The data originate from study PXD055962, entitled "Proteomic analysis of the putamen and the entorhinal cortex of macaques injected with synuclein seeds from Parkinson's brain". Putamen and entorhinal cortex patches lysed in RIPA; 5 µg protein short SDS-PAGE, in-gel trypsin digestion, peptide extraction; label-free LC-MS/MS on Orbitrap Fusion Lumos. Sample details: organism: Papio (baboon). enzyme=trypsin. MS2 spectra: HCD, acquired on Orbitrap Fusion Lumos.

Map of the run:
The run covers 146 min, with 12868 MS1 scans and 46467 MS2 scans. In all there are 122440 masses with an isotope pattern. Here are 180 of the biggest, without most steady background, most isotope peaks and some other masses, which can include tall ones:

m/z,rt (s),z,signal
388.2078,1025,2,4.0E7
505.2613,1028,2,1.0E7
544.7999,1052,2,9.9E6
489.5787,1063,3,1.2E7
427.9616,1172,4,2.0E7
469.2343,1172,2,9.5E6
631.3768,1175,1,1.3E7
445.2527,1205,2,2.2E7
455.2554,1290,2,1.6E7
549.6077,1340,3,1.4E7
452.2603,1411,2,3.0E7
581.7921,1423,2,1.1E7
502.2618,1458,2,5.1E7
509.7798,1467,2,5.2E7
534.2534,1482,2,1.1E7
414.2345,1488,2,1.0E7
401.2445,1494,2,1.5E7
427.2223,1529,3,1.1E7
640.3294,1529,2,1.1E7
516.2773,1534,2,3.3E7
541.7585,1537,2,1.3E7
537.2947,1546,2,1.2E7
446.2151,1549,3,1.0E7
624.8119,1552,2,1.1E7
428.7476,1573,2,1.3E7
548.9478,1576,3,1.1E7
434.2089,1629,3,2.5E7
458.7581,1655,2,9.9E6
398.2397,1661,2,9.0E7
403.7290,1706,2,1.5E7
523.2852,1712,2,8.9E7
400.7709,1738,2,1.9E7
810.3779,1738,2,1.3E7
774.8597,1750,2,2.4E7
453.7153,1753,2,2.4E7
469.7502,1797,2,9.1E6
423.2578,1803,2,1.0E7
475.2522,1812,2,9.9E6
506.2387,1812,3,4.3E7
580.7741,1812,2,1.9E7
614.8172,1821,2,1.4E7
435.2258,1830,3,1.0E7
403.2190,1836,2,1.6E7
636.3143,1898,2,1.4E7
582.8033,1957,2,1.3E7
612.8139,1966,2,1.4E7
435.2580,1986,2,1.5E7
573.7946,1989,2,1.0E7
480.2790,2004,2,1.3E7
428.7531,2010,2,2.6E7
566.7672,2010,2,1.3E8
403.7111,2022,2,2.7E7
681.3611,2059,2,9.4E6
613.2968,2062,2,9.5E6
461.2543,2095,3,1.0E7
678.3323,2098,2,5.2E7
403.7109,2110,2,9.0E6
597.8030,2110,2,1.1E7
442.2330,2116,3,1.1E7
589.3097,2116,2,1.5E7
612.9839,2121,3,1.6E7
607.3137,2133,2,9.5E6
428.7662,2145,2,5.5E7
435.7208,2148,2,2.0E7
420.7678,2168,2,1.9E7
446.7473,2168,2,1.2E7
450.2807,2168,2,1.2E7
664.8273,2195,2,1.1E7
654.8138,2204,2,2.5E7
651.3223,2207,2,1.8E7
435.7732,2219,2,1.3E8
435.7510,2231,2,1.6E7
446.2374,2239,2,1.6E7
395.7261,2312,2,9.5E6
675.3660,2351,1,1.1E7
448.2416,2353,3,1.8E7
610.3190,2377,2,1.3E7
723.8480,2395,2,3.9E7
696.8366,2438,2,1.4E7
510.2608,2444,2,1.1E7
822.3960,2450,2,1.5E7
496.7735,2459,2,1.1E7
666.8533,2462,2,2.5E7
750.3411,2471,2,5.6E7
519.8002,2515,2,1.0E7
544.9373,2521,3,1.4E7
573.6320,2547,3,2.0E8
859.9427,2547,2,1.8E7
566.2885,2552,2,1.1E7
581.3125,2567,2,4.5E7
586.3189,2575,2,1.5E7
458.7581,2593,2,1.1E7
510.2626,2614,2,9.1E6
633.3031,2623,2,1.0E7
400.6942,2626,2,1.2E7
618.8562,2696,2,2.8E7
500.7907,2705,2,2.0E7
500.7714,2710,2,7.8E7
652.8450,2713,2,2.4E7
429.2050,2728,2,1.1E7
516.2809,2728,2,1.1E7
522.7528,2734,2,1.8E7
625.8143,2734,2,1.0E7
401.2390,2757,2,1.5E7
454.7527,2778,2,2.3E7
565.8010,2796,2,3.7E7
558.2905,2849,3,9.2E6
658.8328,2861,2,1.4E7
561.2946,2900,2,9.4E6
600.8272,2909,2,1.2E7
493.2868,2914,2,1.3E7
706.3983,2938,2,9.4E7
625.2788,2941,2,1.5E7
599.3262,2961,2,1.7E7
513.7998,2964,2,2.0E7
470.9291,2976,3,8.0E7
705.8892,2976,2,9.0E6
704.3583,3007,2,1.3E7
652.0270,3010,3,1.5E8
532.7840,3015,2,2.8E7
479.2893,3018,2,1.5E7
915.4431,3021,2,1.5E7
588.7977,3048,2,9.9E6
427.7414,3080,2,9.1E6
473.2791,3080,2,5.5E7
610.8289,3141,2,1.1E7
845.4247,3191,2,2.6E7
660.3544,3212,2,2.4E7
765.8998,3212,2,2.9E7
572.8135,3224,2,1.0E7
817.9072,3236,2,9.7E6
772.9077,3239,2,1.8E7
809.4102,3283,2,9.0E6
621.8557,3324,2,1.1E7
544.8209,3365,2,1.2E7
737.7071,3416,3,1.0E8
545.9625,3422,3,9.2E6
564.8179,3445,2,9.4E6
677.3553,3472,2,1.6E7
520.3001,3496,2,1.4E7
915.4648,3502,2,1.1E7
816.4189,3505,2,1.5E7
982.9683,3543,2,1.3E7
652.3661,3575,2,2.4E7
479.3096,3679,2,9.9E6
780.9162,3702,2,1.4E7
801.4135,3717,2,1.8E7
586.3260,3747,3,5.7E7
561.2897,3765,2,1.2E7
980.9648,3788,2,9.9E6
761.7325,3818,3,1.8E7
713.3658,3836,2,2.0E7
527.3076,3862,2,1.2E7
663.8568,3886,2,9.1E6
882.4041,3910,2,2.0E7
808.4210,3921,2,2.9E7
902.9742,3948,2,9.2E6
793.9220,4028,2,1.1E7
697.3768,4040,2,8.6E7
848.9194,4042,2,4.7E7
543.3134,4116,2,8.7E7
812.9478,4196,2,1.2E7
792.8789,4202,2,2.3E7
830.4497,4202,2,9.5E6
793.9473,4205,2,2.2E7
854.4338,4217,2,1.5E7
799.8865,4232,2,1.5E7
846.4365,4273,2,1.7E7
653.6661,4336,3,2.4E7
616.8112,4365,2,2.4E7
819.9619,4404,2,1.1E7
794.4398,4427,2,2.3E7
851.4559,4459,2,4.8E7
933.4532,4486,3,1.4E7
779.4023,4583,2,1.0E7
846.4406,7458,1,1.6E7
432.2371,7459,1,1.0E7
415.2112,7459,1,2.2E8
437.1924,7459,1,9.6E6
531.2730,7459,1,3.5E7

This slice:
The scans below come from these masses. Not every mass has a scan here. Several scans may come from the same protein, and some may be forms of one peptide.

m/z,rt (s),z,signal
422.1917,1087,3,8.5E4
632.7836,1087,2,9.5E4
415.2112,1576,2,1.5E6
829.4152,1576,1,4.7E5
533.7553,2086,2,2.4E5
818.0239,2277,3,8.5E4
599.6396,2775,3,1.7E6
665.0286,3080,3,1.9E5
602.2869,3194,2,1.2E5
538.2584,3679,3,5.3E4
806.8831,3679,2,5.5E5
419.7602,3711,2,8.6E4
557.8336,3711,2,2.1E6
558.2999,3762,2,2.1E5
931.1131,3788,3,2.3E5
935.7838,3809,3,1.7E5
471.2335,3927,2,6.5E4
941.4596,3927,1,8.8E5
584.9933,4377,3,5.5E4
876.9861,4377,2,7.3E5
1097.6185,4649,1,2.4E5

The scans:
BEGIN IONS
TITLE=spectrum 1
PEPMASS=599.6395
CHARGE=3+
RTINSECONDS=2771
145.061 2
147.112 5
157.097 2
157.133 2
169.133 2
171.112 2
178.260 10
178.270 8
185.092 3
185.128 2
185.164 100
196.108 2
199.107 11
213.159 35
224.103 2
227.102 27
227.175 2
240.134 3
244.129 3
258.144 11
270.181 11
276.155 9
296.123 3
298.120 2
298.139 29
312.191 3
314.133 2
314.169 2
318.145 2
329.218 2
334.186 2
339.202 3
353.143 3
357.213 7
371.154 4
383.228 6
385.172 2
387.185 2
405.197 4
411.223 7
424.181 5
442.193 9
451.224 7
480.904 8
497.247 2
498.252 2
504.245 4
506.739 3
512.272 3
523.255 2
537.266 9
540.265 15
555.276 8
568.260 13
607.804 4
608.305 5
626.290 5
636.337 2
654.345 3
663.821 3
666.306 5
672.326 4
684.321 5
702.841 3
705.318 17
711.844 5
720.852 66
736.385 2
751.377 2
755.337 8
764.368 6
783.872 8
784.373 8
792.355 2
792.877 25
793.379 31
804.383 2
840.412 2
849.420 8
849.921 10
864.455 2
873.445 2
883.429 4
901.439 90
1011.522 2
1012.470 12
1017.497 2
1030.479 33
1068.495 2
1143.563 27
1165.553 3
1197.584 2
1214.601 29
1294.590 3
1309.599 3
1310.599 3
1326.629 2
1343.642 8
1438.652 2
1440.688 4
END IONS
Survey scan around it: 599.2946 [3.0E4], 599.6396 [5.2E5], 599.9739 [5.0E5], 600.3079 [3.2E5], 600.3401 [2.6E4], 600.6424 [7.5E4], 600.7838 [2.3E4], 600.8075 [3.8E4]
Rank 1: VLGSPEALEPVHYEEK
Match probability: 99%
Could also be: -
Assigned peaks:
185.164 a2
901.439 y7
720.852 y12^2
213.159 b2
1030.479 y8
793.379 y14^2 M+1
298.139 int(PEA)
1214.601 y10
227.102 int(PE)
1143.563 y9
792.877 y14^2
705.318 y5
540.265 int(PEALE)
568.260 y4
1012.470 y8-H2O
199.107 int(PE-CO)
270.181 b3
258.144 y2-H2O
849.921 y15^2 M+1
276.155 y2
784.373 y14-NH3^2
1343.642 y11
849.420 y15^2
755.337 int(PVHYEE)
783.872 y14-H2O^2
357.213 b4
451.224 y7^2
411.223 int(PEAL)
764.368 y13^2
147.112 y1
608.305 y10^2 M+1
626.290 int(PVHYE)
711.844 y12-H2O^2
371.154 int(GSPE)
405.197 y3
1440.688 y12
607.804 y10^2
883.429 y7-H2O
672.326 y11^2
296.123 int(SPE-H2O)
185.092 int(SP)
654.345 b7
506.739 y8-H2O^2
339.202 b4-H2O
385.172 int(SPEA)
314.133 int(SPE)
185.128 int(AL)
387.185 y3-H2O
329.218 a4
171.112 int(LG)
145.061 int(GS)
314.169 int(EAL)
157.097 int(SP-CO)
804.383 y6
840.412 y15-H2O^2
636.337 b7-H2O
157.133 int(AL-CO)
497.247 int(PVHY)
1326.629 y11-NH3
1197.584 y10-NH3
334.186 int(PVH)

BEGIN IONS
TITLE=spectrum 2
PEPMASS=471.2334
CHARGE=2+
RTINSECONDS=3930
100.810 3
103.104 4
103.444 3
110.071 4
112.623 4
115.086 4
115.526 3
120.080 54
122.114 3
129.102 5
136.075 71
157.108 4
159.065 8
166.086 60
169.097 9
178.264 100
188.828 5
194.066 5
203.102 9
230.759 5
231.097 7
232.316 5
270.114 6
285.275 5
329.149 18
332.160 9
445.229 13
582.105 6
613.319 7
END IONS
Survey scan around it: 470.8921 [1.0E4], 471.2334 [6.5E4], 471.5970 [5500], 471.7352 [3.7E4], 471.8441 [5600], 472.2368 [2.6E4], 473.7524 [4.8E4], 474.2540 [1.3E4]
Rank 1: TELTPAYF
Match probability: 99%
Could also be: -
Assigned peaks:
136.075 Imm-Y
166.086 y1
120.080 Imm-F
329.149 y2
445.229 b4
169.097 int(PA)
203.102 a2
332.160 int(PAY)
613.319 b6
231.097 b2

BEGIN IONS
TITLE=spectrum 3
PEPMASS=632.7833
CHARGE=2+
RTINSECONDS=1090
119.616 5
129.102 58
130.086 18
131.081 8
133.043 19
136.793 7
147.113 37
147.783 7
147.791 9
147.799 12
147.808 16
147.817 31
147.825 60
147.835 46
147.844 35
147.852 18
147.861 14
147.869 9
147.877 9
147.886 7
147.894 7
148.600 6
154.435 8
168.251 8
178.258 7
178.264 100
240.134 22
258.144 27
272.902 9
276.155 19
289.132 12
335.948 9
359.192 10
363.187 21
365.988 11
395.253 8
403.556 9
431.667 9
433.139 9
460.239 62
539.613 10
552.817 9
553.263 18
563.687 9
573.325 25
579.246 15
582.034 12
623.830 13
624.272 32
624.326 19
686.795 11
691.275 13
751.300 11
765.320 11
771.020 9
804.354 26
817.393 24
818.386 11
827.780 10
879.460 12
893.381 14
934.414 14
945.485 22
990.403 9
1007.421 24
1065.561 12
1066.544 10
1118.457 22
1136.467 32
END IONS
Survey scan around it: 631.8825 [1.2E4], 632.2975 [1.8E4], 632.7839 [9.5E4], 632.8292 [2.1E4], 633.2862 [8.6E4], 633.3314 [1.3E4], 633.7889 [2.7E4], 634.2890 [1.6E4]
Rank 1: KENQWC[Carbamidomethyl]E[Methyl]EK
Match probability: 90%
Could also be: -
Assigned peaks:
129.102 y1-H2O
147.113 y1
1136.467 y8
624.272 precursor-NH3^2
258.144 b2
1007.421 y7
240.134 b2-H2O
1118.457 b8
276.155 y2
133.043 Imm-C(cam)
130.086 y1-NH3
579.246 y4
893.381 y6
765.320 y5
990.403 y7-NH3
433.139 int(C[Carbamidomethyl]E[Methyl]E)

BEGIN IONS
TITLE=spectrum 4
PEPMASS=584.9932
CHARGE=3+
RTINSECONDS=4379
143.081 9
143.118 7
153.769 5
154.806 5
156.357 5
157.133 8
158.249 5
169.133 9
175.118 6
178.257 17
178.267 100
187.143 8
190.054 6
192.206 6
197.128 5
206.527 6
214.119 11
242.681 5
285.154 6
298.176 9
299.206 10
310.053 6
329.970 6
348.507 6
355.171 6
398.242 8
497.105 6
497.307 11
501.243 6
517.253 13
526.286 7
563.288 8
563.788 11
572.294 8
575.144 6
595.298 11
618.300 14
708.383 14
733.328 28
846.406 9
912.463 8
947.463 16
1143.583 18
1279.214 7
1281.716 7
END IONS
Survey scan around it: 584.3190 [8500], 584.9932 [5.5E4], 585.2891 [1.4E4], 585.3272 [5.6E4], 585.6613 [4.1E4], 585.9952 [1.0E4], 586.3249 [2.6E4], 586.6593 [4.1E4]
Rank 1: AAAIAVLPVTLDTPMNR
Match probability: 99%
Could also be: -
Assigned peaks:
733.328 y6
1143.583 y10
947.463 y8
618.300 y5
517.253 y4
563.788 y10-H2O^2 M+1
214.119 b3
497.307 b6
846.406 y7
298.176 int(PVT)
143.081 b2
563.288 y10-H2O^2
572.294 y10^2
398.242 b5
526.286 int(PVTLD)
175.118 y1

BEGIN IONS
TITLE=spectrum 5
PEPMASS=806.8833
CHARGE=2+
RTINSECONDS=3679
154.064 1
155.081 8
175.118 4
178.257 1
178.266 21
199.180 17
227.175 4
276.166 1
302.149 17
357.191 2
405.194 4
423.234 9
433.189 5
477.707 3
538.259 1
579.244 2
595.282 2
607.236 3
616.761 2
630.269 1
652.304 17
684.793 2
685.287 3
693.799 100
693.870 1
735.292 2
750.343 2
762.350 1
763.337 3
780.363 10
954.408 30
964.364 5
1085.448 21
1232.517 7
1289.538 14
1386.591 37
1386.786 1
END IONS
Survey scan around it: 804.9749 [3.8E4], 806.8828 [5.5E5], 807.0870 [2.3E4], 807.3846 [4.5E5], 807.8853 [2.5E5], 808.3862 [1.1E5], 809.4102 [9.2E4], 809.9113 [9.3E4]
Rank 1: IIPGFMC[Propionamide]QGGDFTR
Match probability: 90%
Could also be: -
Assigned peaks:
693.799 y12^2
1386.591 y12
954.408 y8
1085.448 y9
199.180 a2
302.149 int(PGF)
652.304 y6
1289.538 y11
780.363 y7
423.234 y3
155.081 int(PG)
1232.517 y10
433.189 int(PGFM)
175.118 y1
227.175 b2
685.287 y12-NH3^2
763.337 y7-NH3
477.707 y8^2
607.236 int(PGFMC[Propionamide])
750.343 y13^2
595.282 y5
616.761 y10^2
684.793 y12-H2O^2
735.292 int(PGFMC[Propionamide]Q)
276.166 y2
762.350 y7-H2O
538.259 y4

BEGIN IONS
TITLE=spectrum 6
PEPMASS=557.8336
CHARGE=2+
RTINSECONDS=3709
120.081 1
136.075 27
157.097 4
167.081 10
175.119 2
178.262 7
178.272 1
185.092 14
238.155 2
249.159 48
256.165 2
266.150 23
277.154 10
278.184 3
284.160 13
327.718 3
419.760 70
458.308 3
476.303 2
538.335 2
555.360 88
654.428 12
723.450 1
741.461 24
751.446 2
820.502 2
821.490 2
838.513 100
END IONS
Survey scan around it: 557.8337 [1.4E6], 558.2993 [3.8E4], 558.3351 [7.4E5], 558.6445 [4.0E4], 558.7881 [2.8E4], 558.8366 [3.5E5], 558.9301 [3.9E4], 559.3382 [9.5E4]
Rank 1: YLPSVPGLLR
Match probability: 99%
Could also be: -
Assigned peaks:
838.513 y8
555.360 y5
419.760 y8^2
249.159 a2
136.075 Imm-Y
741.461 y7
266.150 int(PSV-H2O)
185.092 int(PS)
284.160 int(PSV)
654.428 y6
167.081 int(PS-H2O)
277.154 b2
157.097 int(PS-CO)
278.184 y5^2
327.718 y6^2
458.308 y4
175.119 y1
538.335 y5-NH3
820.502 y8-H2O
476.303 y9^2
821.490 y8-NH3
723.450 y7-H2O

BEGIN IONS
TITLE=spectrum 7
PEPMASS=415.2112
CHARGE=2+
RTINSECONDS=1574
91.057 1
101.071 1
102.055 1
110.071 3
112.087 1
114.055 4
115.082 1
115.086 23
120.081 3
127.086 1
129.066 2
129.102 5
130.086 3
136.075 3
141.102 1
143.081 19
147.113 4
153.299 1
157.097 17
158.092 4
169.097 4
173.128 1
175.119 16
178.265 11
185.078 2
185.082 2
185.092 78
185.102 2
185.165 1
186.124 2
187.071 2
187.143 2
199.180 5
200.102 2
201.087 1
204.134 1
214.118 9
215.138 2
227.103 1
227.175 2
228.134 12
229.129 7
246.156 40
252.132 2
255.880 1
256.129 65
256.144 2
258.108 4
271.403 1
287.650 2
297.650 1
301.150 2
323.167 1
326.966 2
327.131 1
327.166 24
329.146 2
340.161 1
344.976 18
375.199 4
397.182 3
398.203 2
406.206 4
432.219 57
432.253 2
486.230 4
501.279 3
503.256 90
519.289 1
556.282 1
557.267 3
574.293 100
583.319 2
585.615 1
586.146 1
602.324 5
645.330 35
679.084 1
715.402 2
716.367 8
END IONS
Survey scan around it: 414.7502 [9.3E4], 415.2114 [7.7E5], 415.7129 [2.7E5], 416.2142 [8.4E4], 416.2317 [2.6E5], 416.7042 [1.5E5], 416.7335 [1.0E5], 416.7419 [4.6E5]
Rank 1: [Acetyl]-AAAAAGEAR
Match probability: 99%
Could also be: -
Assigned peaks:
574.293 y6
503.256 y5
185.092 b2
256.129 b3
432.219 y4
246.156 y2
645.330 y7
327.166 b4
115.086 int(AA-CO)
143.081 int(AA)
157.097 a2
175.119 y1
228.134 a3
214.118 int(AAA)
716.367 y8
229.129 y2-NH3
258.108 int(AGE)
114.055 b1
375.199 y3
406.206 precursor-H2O^2
158.092 y1-NH3
486.230 y5-NH3
557.267 y6-NH3
329.146 int(AAGE)
398.203 b5
187.071 int(GE)
287.650 y6^2
129.066 int(AG)
200.102 int(AAG)
252.132 y5^2
556.282 y6-H2O
323.167 y7^2
112.087 Imm-R-NH3
201.087 int(EA)
101.071 int(AG-CO)
102.055 Imm-E

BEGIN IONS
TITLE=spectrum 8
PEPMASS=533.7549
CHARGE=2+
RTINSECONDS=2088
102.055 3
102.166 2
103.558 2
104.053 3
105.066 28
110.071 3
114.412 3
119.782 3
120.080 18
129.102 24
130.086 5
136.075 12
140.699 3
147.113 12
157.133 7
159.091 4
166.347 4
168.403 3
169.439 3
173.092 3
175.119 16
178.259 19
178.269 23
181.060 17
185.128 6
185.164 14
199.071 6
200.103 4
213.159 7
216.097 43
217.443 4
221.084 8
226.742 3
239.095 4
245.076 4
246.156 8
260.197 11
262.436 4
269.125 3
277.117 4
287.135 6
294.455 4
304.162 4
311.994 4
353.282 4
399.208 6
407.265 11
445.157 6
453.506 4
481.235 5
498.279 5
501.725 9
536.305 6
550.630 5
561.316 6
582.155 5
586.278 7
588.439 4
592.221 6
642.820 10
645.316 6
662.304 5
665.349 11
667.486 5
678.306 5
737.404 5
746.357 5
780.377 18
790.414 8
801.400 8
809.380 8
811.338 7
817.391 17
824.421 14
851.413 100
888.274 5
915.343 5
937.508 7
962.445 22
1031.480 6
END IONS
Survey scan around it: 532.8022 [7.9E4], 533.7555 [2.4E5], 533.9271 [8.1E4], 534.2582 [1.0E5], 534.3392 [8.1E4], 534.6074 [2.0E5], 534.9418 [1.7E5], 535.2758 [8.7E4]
Rank 1: SQADEEFLK
Match probability: 99%
Could also be: -
Assigned peaks:
851.413 y7
216.097 b2
129.102 y1-H2O
962.445 y8-NH3
120.080 Imm-F
780.377 y6
147.113 y1
665.349 y5
407.265 y3
260.197 y2
287.135 b3
199.071 b2-NH3
536.305 y4
445.157 int(ADEE)
130.086 y1-NH3
481.235 y8-H2O^2
269.125 b3-H2O
102.055 Imm-E
Likely co-fragmented peptide: LAQENGWGVM[Oxidation]VSHR [z=3] - y1 175.119, b2 185.128, y3 399.208, y4 498.279, y5 645.316, y7 801.400

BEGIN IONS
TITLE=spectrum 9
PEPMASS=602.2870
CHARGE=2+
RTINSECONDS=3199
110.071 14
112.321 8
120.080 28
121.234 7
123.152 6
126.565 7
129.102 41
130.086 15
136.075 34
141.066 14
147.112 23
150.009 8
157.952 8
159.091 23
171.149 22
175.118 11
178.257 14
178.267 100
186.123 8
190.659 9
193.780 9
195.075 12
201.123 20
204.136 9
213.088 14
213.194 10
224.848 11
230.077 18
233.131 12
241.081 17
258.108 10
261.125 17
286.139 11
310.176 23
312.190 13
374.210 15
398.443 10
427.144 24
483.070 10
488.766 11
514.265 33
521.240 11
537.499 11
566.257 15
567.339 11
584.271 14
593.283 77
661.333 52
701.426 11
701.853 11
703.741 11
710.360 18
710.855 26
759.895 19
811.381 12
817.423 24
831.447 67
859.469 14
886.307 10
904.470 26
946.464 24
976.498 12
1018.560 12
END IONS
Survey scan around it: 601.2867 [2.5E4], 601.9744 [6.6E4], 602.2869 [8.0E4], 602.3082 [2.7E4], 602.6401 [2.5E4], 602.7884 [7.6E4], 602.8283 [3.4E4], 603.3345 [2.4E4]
Rank 1: QEEGVFGFYK
Match probability: 99%
Could also be: -
Assigned peaks:
593.283 precursor-H2O^2
661.333 y5
129.102 y1-H2O
136.075 Imm-Y
514.265 y4
120.080 Imm-F
427.144 b4-NH3
946.464 y8
817.423 y7
147.112 y1
310.176 y2
241.081 b2-NH3
130.086 y1-NH3
286.139 int(EGV)
258.108 b2

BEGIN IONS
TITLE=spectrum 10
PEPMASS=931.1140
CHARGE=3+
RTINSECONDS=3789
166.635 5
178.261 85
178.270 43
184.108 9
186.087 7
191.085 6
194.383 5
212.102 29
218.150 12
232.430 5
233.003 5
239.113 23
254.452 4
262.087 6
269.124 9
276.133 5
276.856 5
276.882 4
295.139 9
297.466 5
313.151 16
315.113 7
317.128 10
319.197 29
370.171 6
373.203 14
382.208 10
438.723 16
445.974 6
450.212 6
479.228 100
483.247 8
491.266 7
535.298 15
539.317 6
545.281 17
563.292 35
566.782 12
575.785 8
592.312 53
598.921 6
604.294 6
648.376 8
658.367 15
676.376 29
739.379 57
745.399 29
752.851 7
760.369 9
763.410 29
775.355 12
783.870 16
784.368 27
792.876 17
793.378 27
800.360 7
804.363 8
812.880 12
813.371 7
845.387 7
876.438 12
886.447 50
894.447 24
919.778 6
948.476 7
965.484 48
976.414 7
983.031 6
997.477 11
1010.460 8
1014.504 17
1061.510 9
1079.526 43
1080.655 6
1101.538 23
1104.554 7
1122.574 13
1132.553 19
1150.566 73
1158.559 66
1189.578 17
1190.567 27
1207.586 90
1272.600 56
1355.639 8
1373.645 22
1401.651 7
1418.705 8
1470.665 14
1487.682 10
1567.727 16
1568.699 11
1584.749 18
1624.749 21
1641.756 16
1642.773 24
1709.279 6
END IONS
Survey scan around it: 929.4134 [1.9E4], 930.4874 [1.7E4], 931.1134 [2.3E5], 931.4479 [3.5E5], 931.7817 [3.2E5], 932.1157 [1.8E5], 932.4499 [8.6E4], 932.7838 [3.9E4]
Rank 1: HTGPGILSMANAGPNTNGSQFFIC[Carbamidomethyl]TAK
Match probability: 99%
Could also be: -
Assigned peaks:
479.228 y4
1207.586 b13
1150.566 b12
1158.559 y10
739.379 y6
1272.600 y11
592.312 y5
886.447 y7
965.484 b10
1079.526 b11
563.292 b6
319.197 y3
745.399 b8-H2O
212.102 int(PN)
763.410 b8
676.376 b7
793.378 y14^2 M+1
784.368 y14-NH3^2
1190.567 b13-NH3
894.447 b9
1642.773 y15 M+1
239.113 b2
1101.538 y9
1373.645 y12
1624.749 y15-NH3
1132.553 b12-H2O
1584.749 y14
1014.504 y8
792.876 y14^2
1189.578 b13-H2O
545.281 b6-H2O
1641.756 y15
783.870 y14-H2O^2
438.723 b9-H2O^2
313.151 int(PNT)
1567.727 y14-NH3
535.298 a6
658.367 b7-H2O
373.203 b8-H2O^2
1470.665 y13-NH3
1122.574 a12
218.150 y2
566.782 b12-H2O^2
812.880 y15-NH3^2
876.438 b9-H2O
997.477 y8-NH3
317.128 int(MAN)
382.208 b8^2
1487.682 y13
1061.510 b11-H2O
295.139 int(PNT-H2O)
760.369 b16^2
184.108 int(PN-CO)
269.124 int(GPN)
575.785 b12^2
483.247 b10^2
1355.639 y12-H2O
186.087 int(AN)
1401.651 b15-NH3
604.294 b13^2
370.171 int(GPNT)
262.087 int(C[Carbamidomethyl]T)
450.212 b5
276.133 int(QF)

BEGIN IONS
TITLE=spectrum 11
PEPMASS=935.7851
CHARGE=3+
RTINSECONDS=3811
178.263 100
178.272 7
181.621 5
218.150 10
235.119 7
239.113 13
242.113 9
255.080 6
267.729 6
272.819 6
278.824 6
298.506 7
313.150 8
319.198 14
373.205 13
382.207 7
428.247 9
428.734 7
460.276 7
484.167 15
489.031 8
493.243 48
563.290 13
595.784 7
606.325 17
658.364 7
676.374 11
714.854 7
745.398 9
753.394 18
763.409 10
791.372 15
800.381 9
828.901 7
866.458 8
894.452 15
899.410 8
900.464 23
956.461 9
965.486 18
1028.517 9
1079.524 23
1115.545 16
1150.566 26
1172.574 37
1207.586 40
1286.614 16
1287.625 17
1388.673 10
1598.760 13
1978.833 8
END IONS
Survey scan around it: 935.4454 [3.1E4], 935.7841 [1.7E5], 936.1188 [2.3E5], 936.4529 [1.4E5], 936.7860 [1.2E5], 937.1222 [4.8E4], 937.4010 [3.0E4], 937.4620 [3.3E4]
Compared with scan 10, the neutral mass is about 14.01 Da heavier. Recurring here: scan 10's b8^2, b9, b10, b11, b12, b13, y2 and y3. Moved by the same mass: that scan's y4 to 493.243, y5 to 606.325, y6 to 753.394, y7 to 900.464, y8 to 1028.517.
Rank 1: HTGPGILSMANAGPNTNGSQFFIC[Propionamide]TAK
Match probability: 90%
Could also be: -
Assigned peaks:
493.243 y4
1207.586 b13
1172.574 y10
1150.566 b12
900.464 y7
1079.524 b11
753.394 y6
965.486 b10
606.325 y5
1287.625 b14-NH3
1115.545 y9
1286.614 y11
791.372 y14-NH3^2
894.452 b9
319.198 y3
373.205 b8-H2O^2
563.290 b6
1598.760 y14
239.113 b2
676.374 b7
763.409 b8
218.150 y2
1028.517 y8
745.398 b8-H2O
956.461 y18^2
866.458 a9
313.150 int(PNT)
595.784 b13-NH3^2
658.364 b7-H2O
382.207 b8^2

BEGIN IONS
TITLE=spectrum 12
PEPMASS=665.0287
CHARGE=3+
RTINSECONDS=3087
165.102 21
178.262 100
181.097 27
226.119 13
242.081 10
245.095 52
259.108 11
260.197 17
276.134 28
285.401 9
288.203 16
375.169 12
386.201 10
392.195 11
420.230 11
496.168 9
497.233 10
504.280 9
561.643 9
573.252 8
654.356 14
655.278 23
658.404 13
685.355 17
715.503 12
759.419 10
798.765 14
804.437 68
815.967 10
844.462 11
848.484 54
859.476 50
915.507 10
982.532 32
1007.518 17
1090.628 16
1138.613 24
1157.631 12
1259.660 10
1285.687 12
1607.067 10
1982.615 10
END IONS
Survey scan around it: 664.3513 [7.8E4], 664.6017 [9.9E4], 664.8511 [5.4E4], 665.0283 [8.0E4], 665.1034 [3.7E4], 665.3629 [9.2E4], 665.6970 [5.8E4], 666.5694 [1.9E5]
Rank 1: FQSLNAEINKPGASYILK
Match probability: 90%
Could also be: -
Assigned peaks:
848.484 y8
859.476 y16^2
276.134 b2
260.197 y2
1090.628 y10
226.119 int(PGA)
259.108 b2-NH3
386.201 int(SLNA)
759.419 y14^2
815.967 y15^2

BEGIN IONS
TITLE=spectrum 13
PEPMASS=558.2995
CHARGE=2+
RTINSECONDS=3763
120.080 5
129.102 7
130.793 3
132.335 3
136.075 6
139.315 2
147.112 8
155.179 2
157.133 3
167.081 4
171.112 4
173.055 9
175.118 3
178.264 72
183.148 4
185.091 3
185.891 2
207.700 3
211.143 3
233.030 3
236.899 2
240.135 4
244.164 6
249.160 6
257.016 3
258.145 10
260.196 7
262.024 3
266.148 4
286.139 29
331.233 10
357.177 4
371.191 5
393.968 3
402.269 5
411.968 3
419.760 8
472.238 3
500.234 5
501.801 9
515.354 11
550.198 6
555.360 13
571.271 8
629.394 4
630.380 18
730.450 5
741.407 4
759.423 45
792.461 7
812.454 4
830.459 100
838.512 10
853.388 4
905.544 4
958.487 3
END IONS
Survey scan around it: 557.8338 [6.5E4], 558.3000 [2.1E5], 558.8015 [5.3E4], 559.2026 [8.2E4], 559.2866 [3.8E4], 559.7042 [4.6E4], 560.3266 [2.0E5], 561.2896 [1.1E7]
Rank 1: DGLAEDLAALK
Match probability: 99%
Could also be: -
Assigned peaks:
830.459 y8
759.423 y7
286.139 b3
630.380 y6
515.354 y5
258.145 a3
331.233 y3
173.055 b2
147.112 y1
129.102 y1-H2O
260.196 y2
371.191 int(GLAE)
402.269 y4
357.177 b4
171.112 int(GL)
741.407 y7-H2O
812.454 y8-H2O

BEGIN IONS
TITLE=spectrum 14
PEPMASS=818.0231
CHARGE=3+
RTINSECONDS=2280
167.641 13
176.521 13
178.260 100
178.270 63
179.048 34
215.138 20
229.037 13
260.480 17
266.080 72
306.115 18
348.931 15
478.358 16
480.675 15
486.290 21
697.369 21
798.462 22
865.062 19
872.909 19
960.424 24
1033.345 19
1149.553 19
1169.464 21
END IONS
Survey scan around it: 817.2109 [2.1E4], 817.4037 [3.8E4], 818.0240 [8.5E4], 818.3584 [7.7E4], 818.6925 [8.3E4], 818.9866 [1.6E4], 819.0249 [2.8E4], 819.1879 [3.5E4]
Rank 1: TLSQSSESGTLSSGPPGHTM[Oxidation]EVSC[Carbamidomethyl]
Match probability: 60%
Could also be: -
Assigned peaks:
266.080 y2
179.048 y1
960.424 b10-H2O
1169.464 y11-H2O
215.138 b2

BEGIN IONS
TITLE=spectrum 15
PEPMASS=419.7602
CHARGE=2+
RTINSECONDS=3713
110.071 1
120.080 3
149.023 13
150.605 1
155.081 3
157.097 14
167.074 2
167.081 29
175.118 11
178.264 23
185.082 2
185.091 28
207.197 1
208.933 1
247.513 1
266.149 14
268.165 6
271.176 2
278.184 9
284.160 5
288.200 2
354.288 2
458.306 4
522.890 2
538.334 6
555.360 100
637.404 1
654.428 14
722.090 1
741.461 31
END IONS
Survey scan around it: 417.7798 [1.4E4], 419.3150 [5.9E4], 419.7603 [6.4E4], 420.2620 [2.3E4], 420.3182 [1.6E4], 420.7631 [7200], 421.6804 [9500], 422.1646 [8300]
Compared with scan 6, this peptide measures about 276.15 Da lighter. The two peak together, so the shorter may have broken off the longer in the ion source. Shared peaks include that scan's y1, y4, y5, y5^2, y6 and y7.
Rank 1: PSVPGLLR
Match probability: 99%
Could also be: -
Assigned peaks:
555.360 y5
741.461 y7
167.081 b2-H2O
185.091 b2
654.428 y6
266.149 b3-H2O
157.097 a2
175.118 y1
278.184 y5^2
268.165 int(PGL)
538.334 y5-NH3
284.160 b3
458.306 y4
155.081 int(PG)
271.176 y2-NH3
288.200 y2
637.404 y6-NH3

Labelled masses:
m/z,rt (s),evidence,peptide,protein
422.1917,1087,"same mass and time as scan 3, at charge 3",KENQWC[Carbamidomethyl]E[Methyl]EK,SKP1
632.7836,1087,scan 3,KENQWC[Carbamidomethyl]E[Methyl]EK,SKP1
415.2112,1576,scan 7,[Acetyl]-AAAAAGEAR,QDPR
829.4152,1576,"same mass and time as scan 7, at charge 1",[Acetyl]-AAAAAGEAR,QDPR
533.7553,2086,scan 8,SQADEEFLK,NDUFV3
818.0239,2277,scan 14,TLSQSSESGTLSSGPPGHTM[Oxidation]EVSC[Carbamidomethyl] (uncertain),"NDRG2, if the peptide is right"
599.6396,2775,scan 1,VLGSPEALEPVHYEEK,MAOB
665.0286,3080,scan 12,FQSLNAEINKPGASYILK,SERPINB1
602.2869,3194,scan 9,QEEGVFGFYK,SLC25A46
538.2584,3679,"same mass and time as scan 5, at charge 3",IIPGFMC[Propionamide]QGGDFTR,PPIA
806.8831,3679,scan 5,IIPGFMC[Propionamide]QGGDFTR,PPIA
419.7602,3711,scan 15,PSVPGLLR,MAOB
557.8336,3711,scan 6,YLPSVPGLLR,MAOB
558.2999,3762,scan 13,DGLAEDLAALK,PRPH
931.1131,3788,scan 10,HTGPGILSMANAGPNTNGSQFFIC[Carbamidomethyl]TAK,PPIA
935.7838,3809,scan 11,HTGPGILSMANAGPNTNGSQFFIC[Propionamide]TAK,PPIA
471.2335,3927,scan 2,TELTPAYF,QDPR
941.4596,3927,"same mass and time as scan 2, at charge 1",TELTPAYF,QDPR
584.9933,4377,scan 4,AAAIAVLPVTLDTPMNR,QDPR
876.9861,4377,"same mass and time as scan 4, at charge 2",AAAIAVLPVTLDTPMNR,QDPR
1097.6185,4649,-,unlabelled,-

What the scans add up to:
- Scans 1, 6 and 15: 3 peptides of Amine oxidase (MAOB, A0A096P0S6, Papio anubis). These scans cover residues 363-378 and 477-486 of its 512 residues.
- Scans 2, 4 and 7: 3 peptides of Dihydropteridine reductase (QDPR, A0A2I3NDF6, Papio anubis). These scans cover residues 2-10, 143-159 and 205-212 of its 212 residues.
- Scans 5, 10 and 11: 2 peptides of Peptidyl-prolyl cis-trans isomerase A (PPIA, P62941, Papio anubis). These scans cover residues 56-69 and 92-118 of its 165 residues.